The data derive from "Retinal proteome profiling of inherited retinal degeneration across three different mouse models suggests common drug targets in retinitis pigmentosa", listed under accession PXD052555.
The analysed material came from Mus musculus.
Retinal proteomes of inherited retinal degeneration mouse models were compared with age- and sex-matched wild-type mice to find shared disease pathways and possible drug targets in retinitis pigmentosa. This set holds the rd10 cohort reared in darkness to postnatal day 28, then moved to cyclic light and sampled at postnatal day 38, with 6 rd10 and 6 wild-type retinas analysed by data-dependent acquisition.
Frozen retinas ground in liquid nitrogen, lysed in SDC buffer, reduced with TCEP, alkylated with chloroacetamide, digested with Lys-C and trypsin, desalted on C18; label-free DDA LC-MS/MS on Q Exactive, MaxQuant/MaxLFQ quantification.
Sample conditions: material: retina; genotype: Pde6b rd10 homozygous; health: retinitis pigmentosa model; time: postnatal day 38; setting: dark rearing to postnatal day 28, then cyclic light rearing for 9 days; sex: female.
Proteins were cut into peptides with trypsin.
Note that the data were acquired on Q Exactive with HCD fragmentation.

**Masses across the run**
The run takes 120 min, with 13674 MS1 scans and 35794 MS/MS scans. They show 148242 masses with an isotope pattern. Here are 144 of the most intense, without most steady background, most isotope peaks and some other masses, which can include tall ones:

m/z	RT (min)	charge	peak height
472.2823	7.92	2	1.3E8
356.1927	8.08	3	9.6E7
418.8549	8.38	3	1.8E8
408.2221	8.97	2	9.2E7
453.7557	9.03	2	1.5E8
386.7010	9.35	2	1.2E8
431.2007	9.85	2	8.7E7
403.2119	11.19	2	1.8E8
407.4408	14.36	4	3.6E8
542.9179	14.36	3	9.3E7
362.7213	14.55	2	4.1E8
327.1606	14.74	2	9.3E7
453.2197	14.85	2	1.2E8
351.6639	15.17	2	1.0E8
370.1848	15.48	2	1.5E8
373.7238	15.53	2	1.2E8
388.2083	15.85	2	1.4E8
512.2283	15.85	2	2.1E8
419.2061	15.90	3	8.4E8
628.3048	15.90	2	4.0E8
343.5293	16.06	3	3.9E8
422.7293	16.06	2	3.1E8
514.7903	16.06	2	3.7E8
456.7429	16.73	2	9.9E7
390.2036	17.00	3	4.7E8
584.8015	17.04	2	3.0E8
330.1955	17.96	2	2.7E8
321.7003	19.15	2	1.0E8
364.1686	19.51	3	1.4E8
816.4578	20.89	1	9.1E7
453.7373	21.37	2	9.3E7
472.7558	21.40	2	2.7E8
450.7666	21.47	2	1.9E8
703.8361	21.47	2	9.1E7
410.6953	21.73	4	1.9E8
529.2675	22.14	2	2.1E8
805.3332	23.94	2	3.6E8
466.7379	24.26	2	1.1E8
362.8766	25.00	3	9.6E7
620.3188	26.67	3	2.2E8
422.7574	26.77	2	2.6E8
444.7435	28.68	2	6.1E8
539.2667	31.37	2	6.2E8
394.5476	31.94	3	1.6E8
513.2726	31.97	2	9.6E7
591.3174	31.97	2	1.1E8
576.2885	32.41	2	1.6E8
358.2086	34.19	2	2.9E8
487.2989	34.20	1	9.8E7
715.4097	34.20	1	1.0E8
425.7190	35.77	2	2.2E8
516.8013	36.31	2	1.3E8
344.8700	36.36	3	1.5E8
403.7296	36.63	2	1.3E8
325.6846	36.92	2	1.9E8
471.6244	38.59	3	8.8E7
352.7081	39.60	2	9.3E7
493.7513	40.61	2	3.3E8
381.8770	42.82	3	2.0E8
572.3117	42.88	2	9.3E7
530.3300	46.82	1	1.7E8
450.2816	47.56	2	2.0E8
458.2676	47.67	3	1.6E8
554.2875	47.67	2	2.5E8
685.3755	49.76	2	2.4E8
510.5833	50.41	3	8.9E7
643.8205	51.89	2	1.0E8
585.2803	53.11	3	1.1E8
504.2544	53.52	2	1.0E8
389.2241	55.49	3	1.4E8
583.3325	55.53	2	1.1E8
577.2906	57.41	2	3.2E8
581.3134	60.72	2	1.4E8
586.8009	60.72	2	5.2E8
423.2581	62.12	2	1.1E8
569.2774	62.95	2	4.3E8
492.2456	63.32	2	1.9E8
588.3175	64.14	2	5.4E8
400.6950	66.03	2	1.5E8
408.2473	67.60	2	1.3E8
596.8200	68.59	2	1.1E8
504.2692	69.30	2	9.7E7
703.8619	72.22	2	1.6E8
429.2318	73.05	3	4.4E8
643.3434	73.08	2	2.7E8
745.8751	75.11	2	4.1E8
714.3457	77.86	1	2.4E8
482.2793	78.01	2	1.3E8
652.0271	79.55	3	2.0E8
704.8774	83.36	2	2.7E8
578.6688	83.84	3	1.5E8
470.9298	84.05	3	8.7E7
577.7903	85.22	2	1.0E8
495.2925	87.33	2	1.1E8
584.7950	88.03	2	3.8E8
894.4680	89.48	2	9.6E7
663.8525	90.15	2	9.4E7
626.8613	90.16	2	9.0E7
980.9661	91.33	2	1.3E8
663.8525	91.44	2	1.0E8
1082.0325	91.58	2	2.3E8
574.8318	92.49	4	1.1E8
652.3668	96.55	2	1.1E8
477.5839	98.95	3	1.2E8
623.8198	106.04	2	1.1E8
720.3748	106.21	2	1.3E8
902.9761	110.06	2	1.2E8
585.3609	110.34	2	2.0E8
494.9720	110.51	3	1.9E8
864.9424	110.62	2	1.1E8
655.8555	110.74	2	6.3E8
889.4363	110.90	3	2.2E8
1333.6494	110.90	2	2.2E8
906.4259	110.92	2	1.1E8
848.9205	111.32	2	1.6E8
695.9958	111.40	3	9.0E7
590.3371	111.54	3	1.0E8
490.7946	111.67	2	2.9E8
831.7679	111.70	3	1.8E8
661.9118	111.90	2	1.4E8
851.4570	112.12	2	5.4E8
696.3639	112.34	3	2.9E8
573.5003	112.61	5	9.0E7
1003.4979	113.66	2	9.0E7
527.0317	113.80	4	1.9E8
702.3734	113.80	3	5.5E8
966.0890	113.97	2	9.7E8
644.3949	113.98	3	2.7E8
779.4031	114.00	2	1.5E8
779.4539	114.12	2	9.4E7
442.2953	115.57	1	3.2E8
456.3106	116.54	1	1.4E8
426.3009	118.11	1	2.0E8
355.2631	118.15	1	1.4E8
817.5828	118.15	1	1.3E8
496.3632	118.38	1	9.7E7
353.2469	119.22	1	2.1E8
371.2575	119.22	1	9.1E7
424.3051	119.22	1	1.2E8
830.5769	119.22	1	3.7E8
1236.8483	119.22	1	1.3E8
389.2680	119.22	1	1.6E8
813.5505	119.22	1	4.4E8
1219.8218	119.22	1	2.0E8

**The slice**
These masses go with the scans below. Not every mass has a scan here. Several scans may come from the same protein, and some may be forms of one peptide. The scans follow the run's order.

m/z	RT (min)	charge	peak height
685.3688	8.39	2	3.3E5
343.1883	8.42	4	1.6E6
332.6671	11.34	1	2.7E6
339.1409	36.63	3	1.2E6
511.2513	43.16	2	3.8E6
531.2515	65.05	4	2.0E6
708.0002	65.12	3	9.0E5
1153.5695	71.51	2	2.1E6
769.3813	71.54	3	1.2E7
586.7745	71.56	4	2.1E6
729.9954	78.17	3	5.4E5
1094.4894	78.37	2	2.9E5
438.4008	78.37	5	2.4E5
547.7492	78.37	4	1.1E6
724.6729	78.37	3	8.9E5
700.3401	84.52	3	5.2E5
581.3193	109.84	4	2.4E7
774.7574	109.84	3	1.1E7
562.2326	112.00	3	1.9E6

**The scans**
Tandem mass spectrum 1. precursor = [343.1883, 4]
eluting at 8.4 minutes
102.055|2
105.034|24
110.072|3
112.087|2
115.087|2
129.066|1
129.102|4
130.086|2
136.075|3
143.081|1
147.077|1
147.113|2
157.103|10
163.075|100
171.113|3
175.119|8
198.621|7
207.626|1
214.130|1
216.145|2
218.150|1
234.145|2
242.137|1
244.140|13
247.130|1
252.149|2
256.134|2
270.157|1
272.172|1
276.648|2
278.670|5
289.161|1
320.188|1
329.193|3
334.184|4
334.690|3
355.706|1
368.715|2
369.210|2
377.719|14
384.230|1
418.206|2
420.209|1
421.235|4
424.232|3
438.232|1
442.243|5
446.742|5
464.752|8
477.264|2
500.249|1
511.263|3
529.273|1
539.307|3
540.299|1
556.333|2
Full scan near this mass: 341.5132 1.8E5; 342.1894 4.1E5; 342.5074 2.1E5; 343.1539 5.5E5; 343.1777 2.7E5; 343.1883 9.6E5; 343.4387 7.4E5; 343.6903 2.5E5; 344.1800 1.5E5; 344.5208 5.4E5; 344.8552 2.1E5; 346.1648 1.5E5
Ion assignments:
- imm. R-NH3, 112.087
- y1, 175.119
- a2, 216.145
- b2, 244.140
- y6^3, 252.149
- b5-H2O^2, 256.134
- y4-NH3^2, 270.157
- y4^2, 278.670
- y5-H2O^2, 320.188
- y5^2, 329.193
- y6-H2O^2, 368.715
- y6-NH3^2, 369.210
- y6^2, 377.719
- y7^2, 421.235
- b4-H2O, 424.232
- b4, 442.243
- y8^2, 464.752
- b5-H2O, 511.263
- b5, 529.273
- y4-NH3, 539.307
- y4, 556.333
Sequence: RSPTSSPTPQRR (prob. 99%)
Source protein: Dynamin-1 (Dnm1, P39053)

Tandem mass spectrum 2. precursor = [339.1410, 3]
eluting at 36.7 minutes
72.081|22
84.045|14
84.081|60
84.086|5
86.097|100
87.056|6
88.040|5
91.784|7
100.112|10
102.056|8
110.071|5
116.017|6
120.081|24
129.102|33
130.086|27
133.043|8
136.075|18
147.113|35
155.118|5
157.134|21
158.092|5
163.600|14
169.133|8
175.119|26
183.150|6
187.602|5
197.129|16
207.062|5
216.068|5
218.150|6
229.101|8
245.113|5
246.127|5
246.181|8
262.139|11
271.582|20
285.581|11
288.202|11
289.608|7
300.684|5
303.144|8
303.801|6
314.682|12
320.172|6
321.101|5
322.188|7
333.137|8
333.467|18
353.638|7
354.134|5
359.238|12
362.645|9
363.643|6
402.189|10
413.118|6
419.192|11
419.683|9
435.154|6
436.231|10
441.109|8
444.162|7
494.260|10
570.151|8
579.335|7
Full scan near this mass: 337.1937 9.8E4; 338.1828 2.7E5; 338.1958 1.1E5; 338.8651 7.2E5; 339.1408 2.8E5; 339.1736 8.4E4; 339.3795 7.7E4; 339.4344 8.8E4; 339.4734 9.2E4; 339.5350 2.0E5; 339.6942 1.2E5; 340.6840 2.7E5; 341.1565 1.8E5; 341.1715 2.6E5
Ion assignments:
- imm. E-H2O, 84.045
- imm. K-NH3, 84.081
- imm. L/I, 86.097
- imm. D, 88.040
- imm. E, 102.056
- y1-H2O, 129.102
- y1-NH3, 130.086
- a1, 133.043
- y1, 147.113
- y2-NH3, 245.113
- a2, 246.127
- y2, 262.139
- p-H2O^3, 333.137
- p-NH3^3, 333.467
- y6-H2O^2, 362.645
- a3, 413.118
- y7-H2O^2, 419.192
- y7-NH3^2, 419.683
- b3, 441.109
- b4, 570.151
Sequence: C[+57.0215]IEEAIDK plus a calcium ion in place of two protons (+37.947 Da), site not determined (prob. 90%)
Source protein: Glutamine synthetase (Glul, P15105)

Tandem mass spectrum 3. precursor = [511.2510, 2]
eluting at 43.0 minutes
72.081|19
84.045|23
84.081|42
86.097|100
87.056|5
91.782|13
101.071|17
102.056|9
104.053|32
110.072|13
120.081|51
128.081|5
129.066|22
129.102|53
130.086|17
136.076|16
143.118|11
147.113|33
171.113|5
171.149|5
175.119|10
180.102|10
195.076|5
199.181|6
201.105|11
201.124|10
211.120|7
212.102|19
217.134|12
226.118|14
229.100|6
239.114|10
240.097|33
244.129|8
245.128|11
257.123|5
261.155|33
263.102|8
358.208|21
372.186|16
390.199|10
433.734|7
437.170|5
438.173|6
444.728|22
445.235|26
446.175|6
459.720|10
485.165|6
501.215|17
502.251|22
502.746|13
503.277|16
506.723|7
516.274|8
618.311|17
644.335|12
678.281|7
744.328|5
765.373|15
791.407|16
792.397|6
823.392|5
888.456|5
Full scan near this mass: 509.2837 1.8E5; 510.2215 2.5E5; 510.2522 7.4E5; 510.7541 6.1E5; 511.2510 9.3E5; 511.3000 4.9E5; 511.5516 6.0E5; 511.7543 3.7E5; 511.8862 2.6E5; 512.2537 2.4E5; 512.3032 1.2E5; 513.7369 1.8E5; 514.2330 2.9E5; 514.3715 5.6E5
Ion assignments:
- imm. E-H2O, 84.045
- imm. K-NH3, 84.081
- imm. L/I, 86.097
- imm. N, 87.056
- a1, 101.071
- imm. E, 102.056
- imm. F, 120.081
- y1-H2O, 129.102
- y1-NH3, 130.086
- y1, 147.113
- b2-H2O, 239.114
- b2-NH3, 240.097
- y2-NH3, 244.129
- b2, 257.123
- y2, 261.155
- int(FD), 263.102
- y3-H2O, 372.186
- y3, 390.199
- b4-H2O, 501.215
- p-H2O^2, 502.251
- p-NH3^2, 502.746
- y4, 503.277
- y5, 618.311
- b6-NH3, 744.328
- y6, 765.373
Sequence: QQFDLENK (prob. 99%)
Source protein: Phosphoglucomutase-1 (Pgm1, Q9D0F9)

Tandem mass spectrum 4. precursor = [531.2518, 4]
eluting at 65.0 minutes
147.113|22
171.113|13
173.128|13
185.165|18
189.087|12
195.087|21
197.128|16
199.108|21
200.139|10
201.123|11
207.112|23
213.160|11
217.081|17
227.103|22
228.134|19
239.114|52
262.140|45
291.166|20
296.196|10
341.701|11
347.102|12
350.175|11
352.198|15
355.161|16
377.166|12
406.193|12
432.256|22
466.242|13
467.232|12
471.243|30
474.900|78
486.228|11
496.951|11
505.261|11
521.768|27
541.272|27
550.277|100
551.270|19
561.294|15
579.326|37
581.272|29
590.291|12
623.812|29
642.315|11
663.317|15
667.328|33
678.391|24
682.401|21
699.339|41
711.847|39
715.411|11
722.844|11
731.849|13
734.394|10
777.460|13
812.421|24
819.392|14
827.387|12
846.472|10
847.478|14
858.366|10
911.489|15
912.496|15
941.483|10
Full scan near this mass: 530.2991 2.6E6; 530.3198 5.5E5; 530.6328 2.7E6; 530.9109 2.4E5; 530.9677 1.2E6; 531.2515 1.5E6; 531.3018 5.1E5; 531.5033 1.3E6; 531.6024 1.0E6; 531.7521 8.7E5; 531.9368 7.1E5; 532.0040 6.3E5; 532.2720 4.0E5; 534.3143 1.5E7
Ion assignments:
- y1, 147.113
- a2, 173.128
- b2, 201.123
- b3-H2O, 296.196
- y5^2, 341.701
- int(C[+57.0215]GE), 347.102
- y3, 432.256
- y8^2, 471.243
- y9^2, 521.768
- y10-H2O^2, 541.272
- y10^2, 550.277
- y11^2, 623.812
- y12^2, 667.328
- y5, 682.401
- y13-H2O^2, 722.844
- y13^2, 731.849
- b8-H2O, 858.366
- y8, 941.483
Sequence: LSLC[+57.0215]GEESFGTGSDHIREK (prob. 99%)
Source protein: Phosphoglucomutase-1 (Pgm1, Q9D0F9)

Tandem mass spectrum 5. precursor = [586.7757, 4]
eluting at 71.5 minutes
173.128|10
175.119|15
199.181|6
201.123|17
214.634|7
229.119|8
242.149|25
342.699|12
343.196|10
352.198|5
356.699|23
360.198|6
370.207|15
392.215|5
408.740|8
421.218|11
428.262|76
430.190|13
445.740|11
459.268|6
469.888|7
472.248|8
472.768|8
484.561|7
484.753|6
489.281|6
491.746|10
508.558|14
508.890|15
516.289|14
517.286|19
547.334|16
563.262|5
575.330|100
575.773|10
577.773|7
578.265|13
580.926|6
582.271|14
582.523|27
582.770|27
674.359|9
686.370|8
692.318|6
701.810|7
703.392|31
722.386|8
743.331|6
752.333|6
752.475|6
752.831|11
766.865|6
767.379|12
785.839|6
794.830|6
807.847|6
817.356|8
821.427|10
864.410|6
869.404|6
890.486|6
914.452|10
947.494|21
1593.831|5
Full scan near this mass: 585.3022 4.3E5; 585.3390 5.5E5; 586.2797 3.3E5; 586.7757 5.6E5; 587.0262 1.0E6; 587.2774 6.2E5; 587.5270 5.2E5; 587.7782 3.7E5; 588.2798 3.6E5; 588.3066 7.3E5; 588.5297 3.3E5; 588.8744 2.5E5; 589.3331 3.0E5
Ion assignments:
- y1, 175.119
- b4^2, 214.634
- b6^2, 356.699
- y3, 360.198
- b7^2, 421.218
- b4, 428.262
- y4, 459.268
- b13^3, 508.558
- b13^3 M+1, 508.890
- y5, 516.289
- a5, 547.334
- b5, 575.330
- p-H2O^4, 582.271
- p-NH3^4, 582.523
- p-NH3^4 M+1, 582.770
- y7, 674.359
- y13^2, 701.810
- y14-H2O^2, 743.331
- y14^2, 752.333
- y15-H2O^2, 807.847
- y8, 821.427
Sequence: RLTGFHETSNINDFSAGVANR plus a potassium ion in place of a proton (+37.956 Da), site not determined (prob. 90%)
Source protein: Glutamine synthetase (Glul, P15105)

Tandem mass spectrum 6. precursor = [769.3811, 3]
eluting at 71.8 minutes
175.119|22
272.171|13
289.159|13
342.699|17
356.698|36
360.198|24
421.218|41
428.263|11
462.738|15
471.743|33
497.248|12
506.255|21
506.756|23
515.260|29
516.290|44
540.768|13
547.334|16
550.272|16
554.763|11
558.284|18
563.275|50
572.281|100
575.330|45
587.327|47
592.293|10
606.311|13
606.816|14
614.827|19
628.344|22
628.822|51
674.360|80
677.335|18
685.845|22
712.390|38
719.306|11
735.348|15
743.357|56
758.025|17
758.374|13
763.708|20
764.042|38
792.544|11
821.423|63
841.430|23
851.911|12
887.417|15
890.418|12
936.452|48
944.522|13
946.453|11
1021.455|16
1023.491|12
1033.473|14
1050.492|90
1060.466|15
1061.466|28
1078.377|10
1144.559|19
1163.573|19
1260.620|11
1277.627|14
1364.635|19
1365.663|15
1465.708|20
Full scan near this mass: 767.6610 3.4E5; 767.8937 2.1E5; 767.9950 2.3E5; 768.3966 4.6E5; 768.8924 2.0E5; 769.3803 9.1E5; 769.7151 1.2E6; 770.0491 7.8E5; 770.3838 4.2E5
Relative to scan 5, the neutral mass is about 37.95 Da lighter. Recurring here: that scan's b5, b6^2, b7^2, y1, y3, y5, y7 and y8.
Ion assignments:
- y1, 175.119
- y2, 289.159
- b6^2, 356.698
- y3, 360.198
- b7^2, 421.218
- b4, 428.263
- b8-H2O^2, 462.738
- b8^2, 471.743
- b9-H2O^2, 506.255
- b9-H2O^2 M+1, 506.756
- b9^2, 515.260
- y5, 516.290
- a5, 547.334
- b10-H2O^2, 563.275
- b10^2, 572.281
- b5, 575.330
- y6, 587.327
- b11^2, 628.822
- y7, 674.360
- b12-NH3^2, 677.335
- b12^2, 685.845
- b6, 712.390
- b13^2, 743.357
- p-NH3^3, 763.708
- p-NH3^3 M+1, 764.042
- y8, 821.423
- b7, 841.430
- b16-NH3^2, 887.417
- y9, 936.452
- y10-NH3, 1033.473
- y10, 1050.492
- y11, 1163.573
- y12, 1277.627
- y14, 1465.708
Sequence: RLTGFHETSNINDFSAGVANR (prob. 99%)
Source protein: Glutamine synthetase (Glul, P15105)

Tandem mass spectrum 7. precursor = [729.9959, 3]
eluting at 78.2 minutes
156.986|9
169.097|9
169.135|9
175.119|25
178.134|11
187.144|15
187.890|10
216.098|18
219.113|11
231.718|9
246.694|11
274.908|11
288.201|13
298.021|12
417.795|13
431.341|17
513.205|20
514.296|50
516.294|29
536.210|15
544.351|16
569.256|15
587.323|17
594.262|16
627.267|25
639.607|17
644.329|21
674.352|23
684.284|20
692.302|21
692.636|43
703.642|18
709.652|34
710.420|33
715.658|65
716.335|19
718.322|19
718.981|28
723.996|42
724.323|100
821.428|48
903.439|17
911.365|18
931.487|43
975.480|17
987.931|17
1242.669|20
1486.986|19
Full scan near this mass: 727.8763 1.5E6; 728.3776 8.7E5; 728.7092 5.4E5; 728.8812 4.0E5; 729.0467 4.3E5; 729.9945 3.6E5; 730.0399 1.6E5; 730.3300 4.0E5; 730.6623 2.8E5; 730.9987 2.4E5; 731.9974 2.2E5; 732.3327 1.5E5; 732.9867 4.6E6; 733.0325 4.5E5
Ion assignments:
- y1, 175.119
- a2, 187.144
- int(SAG), 216.098
- b9^2, 513.205
- y5, 516.294
- y6, 587.323
- y7, 674.352
- b12^2, 684.284
- y19^3, 692.302
- y19^3 M+1, 692.636
- p-H2O^3, 723.996
- p-NH3^3, 724.323
- y8, 821.428
- b8, 911.365
Sequence: LTGFHETSNINDFSAGVANR, carrying a calcium ion in place of two protons (+37.947 Da) at an undetermined site (prob. 40%)
Source protein: Glutamine synthetase (Glul, P15105), if the peptide is right

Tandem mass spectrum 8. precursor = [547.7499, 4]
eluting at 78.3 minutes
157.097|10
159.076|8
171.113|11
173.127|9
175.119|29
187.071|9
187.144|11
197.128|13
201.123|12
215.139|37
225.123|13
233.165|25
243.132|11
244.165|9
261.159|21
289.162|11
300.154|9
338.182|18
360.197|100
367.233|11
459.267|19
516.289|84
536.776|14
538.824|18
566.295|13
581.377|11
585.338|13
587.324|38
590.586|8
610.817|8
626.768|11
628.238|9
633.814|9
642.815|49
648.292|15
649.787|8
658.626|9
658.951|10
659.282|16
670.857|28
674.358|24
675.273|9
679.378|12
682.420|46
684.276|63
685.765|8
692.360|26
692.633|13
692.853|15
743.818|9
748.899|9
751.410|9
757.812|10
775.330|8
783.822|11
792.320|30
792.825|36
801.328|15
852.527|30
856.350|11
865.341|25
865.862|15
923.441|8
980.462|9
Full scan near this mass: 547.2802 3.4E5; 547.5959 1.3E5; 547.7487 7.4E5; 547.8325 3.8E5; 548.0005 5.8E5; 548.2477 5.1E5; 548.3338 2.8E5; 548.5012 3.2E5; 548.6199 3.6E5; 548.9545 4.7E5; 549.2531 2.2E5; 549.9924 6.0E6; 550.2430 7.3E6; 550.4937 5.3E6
Relative to scan 5, the neutral mass is about 156.10 Da lighter. Shared peaks include scan 5's y1, y3, y4, y5 and y7.
Ion assignments:
- int(GV), 157.097
- int(TG), 159.076
- int(VA), 171.113
- y1, 175.119
- a2, 187.144
- b2-H2O, 197.128
- b2, 215.139
- a3, 244.165
- y2, 289.162
- y3, 360.197
- y4, 459.267
- y5, 516.289
- y6, 587.324
- y16^3, 590.586
- b11^2, 626.768
- y18^3, 658.626
- y7, 674.358
- b12-H2O^2, 675.273
- b12^2, 684.276
- b13^2, 757.812
- b14-H2O^2, 792.320
- b14-NH3^2, 792.825
- b14^2, 801.328
- b16-H2O^2, 856.350
Sequence: LTGFHETSNINDFSAGVANR with a potassium ion in place of a proton (+37.956 Da); the site is not settled (prob. 90%)
Source protein: Glutamine synthetase (Glul, P15105)

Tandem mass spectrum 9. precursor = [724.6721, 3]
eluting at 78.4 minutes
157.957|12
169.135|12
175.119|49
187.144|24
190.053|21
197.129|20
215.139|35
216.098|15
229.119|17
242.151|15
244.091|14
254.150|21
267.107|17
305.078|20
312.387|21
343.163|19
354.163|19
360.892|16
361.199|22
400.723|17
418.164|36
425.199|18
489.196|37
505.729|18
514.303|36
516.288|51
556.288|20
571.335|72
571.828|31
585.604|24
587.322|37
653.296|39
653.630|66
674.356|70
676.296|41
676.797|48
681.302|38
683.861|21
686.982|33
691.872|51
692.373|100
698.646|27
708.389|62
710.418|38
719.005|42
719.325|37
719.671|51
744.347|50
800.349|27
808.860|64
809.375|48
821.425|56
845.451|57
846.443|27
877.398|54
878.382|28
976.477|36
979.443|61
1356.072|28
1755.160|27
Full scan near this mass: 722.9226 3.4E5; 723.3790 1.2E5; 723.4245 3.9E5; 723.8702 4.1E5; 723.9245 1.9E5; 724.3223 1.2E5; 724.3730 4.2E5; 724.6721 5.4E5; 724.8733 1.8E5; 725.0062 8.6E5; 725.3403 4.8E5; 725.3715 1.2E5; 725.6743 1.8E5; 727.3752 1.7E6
Ion assignments:
- y1, 175.119
- a2, 187.144
- b2-H2O, 197.129
- b2, 215.139
- int(SAG), 216.098
- b3-H2O, 254.150
- b6^2, 343.163
- y5, 516.288
- b5, 556.288
- y6, 587.322
- y18^3, 653.296
- y18^3 M+1, 653.630
- y7, 674.356
- b12^2, 676.296
- b12^2 M+1, 676.797
- y19^3, 686.982
- p-NH3^3, 719.005
- y14^2, 744.347
- y15-NH3^2, 800.349
- y15^2, 808.860
- y8, 821.425
- y16^2, 877.398
- y18^2, 979.443
Sequence: LTGFHETSNINDFSAGVANR plus a sodium ion in place of a proton (+21.982 Da), site not determined (prob. 40%)
Source protein: Glutamine synthetase (Glul, P15105), if the peptide is right

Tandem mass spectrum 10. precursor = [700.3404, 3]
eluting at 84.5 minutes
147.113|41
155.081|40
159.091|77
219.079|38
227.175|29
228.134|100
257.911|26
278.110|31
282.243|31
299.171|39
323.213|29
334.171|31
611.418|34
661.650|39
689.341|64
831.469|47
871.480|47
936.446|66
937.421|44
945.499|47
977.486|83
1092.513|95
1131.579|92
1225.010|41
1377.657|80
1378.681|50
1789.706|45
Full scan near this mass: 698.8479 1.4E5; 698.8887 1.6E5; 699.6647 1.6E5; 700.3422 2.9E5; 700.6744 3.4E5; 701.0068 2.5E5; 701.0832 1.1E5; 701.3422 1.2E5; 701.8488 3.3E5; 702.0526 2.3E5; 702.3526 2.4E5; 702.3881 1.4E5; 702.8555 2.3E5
Ion assignments:
- y1, 147.113
- imm. W, 159.091
- int(AM[+15.9949]), 219.079
- b2, 228.134
- b3, 299.171
- y12^2, 689.341
- y16^2, 936.446
- y9, 977.486
- y10, 1092.513
- y12, 1377.657
Sequence: VQAM[+15.9949]YIWVDGTGEGLRC[+57.0215]K (prob. 90%)
Source protein: Glutamine synthetase (Glul, P15105)

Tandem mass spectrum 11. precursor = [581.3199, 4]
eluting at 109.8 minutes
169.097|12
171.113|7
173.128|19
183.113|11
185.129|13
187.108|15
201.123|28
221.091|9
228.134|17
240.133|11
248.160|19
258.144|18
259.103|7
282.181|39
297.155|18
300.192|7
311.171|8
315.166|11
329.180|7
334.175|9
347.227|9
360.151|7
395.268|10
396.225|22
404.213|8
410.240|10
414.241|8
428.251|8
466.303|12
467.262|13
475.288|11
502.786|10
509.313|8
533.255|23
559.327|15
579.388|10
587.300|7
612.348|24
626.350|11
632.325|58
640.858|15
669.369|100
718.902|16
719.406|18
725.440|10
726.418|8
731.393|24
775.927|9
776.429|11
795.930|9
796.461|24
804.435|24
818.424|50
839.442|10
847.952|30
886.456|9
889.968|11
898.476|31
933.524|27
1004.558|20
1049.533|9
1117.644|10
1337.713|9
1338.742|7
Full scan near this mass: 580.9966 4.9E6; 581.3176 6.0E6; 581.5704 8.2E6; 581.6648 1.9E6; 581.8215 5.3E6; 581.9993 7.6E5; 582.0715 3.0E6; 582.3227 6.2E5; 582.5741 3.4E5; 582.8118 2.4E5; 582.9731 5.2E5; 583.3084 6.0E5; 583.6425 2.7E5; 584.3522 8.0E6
Ion assignments:
- int(SV-H2O), 169.097
- int(VA), 171.113
- a2, 173.128
- b2-H2O, 183.113
- int(SV), 187.108
- b2, 201.123
- int(GY), 221.091
- int(QV), 228.134
- int(SVA-H2O), 240.133
- y2, 248.160
- int(SVA), 258.144
- int(SGN), 259.103
- b3-H2O, 282.181
- b3, 300.192
- int(QVT-H2O), 311.171
- int(SVAG), 315.166
- int(QVT), 329.180
- int(GYL), 334.175
- y3, 347.227
- int(TSGN), 360.151
- b5-H2O, 410.240
- b5, 428.251
- y8^2, 467.262
- y4, 475.288
- y9^2, 502.786
- b6-H2O, 509.313
- y10^2, 559.327
- y5, 612.348
- y11^2, 640.858
- y12^2, 669.369
- y13^2, 718.902
- y13^2 M+1, 719.406
- y14^2, 775.927
- y14^2 M+1, 776.429
- y15-NH3^2, 795.930
- y7, 796.461
- y15^2, 804.435
- y16-NH3^2, 839.442
- y16^2, 847.952
- b10, 886.456
- y17-NH3^2, 889.968
- y17^2, 898.476
- y8, 933.524
- y9, 1004.558
- y10, 1117.644
- y12, 1337.713
Sequence: ISVAGVTSGNVGYLAHAIHQVTK (prob. 99%)
Source protein: Aspartate aminotransferase, mitochondrial (Got2, P05202)
Further peaks fit a co-eluting peptide: IAPALISSGISVVEQEK (3+, m/z 581.00): b2 185.129, y3 404.213, b5 466.303, y4 533.255, b6 579.388, y5 632.325, y6 731.393, y7 818.424

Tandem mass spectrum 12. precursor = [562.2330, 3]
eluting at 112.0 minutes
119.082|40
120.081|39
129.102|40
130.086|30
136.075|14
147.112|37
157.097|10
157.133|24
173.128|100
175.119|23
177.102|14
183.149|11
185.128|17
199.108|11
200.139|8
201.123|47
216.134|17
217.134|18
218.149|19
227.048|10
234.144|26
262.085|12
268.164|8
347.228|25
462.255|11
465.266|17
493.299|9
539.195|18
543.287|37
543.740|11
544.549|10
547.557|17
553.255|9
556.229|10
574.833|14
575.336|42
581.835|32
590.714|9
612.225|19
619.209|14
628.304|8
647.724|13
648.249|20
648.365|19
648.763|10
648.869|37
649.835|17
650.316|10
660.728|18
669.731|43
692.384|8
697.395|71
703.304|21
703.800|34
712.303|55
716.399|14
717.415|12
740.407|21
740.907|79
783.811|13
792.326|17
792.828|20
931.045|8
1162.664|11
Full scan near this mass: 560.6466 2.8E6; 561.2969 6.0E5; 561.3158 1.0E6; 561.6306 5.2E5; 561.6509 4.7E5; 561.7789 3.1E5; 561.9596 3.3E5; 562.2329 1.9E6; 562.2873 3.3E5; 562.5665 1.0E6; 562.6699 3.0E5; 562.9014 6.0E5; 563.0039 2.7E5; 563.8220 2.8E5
Ion assignments:
- imm. F, 120.081
- y1-H2O, 129.102
- y1-NH3, 130.086
- y1, 147.112
- y2-H2O, 216.134
- y2, 234.144
- b2, 262.085
- y3, 347.228
- y4, 462.255
- y10-H2O^2, 543.740
- p-H2O^3, 556.229
- y13-H2O^2, 703.304
- y13-H2O^2 M+1, 703.800
- y13^2, 712.303
- y14-NH3^2, 783.811
- y14^2, 792.326
- y14^2 M+1, 792.828
Sequence: TC[+57.0215]GFDFSGALEDISK with a calcium ion in place of two protons (+37.947 Da) (unlocalised) (prob. 40%)
Source protein: Aspartate aminotransferase, mitochondrial (Got2, P05202), if the peptide is right

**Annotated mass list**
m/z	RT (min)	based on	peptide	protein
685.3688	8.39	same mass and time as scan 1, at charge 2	RSPTSSPTPQRR	Dnm1
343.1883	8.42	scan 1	RSPTSSPTPQRR	Dnm1
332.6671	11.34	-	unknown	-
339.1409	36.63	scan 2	C[+57.0215]IEEAIDK with a calcium ion in place of two protons (+37.947 Da) (unlocalised)	Glul
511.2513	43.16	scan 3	QQFDLENK	Pgm1
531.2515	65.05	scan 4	LSLC[+57.0215]GEESFGTGSDHIREK	Pgm1
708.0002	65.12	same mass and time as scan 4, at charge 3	LSLC[+57.0215]GEESFGTGSDHIREK	Pgm1
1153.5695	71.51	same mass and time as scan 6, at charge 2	RLTGFHETSNINDFSAGVANR	Glul
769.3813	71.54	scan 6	RLTGFHETSNINDFSAGVANR	Glul
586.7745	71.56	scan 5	RLTGFHETSNINDFSAGVANR with a potassium ion in place of a proton (+37.956 Da) (unlocalised)	Glul
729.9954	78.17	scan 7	LTGFHETSNINDFSAGVANR plus a calcium ion in place of two protons (+37.947 Da), site not determined (only a guess)	Glul, if the peptide is right
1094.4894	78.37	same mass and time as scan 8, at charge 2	LTGFHETSNINDFSAGVANR, carrying a potassium ion in place of a proton (+37.956 Da) at an undetermined site	Glul
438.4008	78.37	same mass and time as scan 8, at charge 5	LTGFHETSNINDFSAGVANR + a potassium ion in place of a proton (+37.956 Da) (site open)	Glul
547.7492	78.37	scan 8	LTGFHETSNINDFSAGVANR + a potassium ion in place of a proton (+37.956 Da) (site open)	Glul
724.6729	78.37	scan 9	LTGFHETSNINDFSAGVANR with a sodium ion in place of a proton (+21.982 Da); the site is not settled (only a guess)	Glul, if the peptide is right
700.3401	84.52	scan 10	VQAM[+15.9949]YIWVDGTGEGLRC[+57.0215]K	Glul
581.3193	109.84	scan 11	ISVAGVTSGNVGYLAHAIHQVTK	Got2
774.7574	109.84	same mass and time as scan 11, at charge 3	ISVAGVTSGNVGYLAHAIHQVTK	Got2
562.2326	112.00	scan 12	TC[+57.0215]GFDFSGALEDISK, carrying a calcium ion in place of two protons (+37.947 Da) at an undetermined site (only a guess)	Got2, if the peptide is right

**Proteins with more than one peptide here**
- Scans 2, 5, 6, 8 and 10: 4 peptides of Glutamine synthetase (Glul, P15105). These scans cover residues 26-43, 269-276 and 299-319 of its 373 residues. Scans 7 and 9 may belong here too.
- Scans 3 and 4: 2 peptides of Phosphoglucomutase-1 (Pgm1, Q9D0F9). These scans cover residues 173-180 and 371-389 of its 562 residues.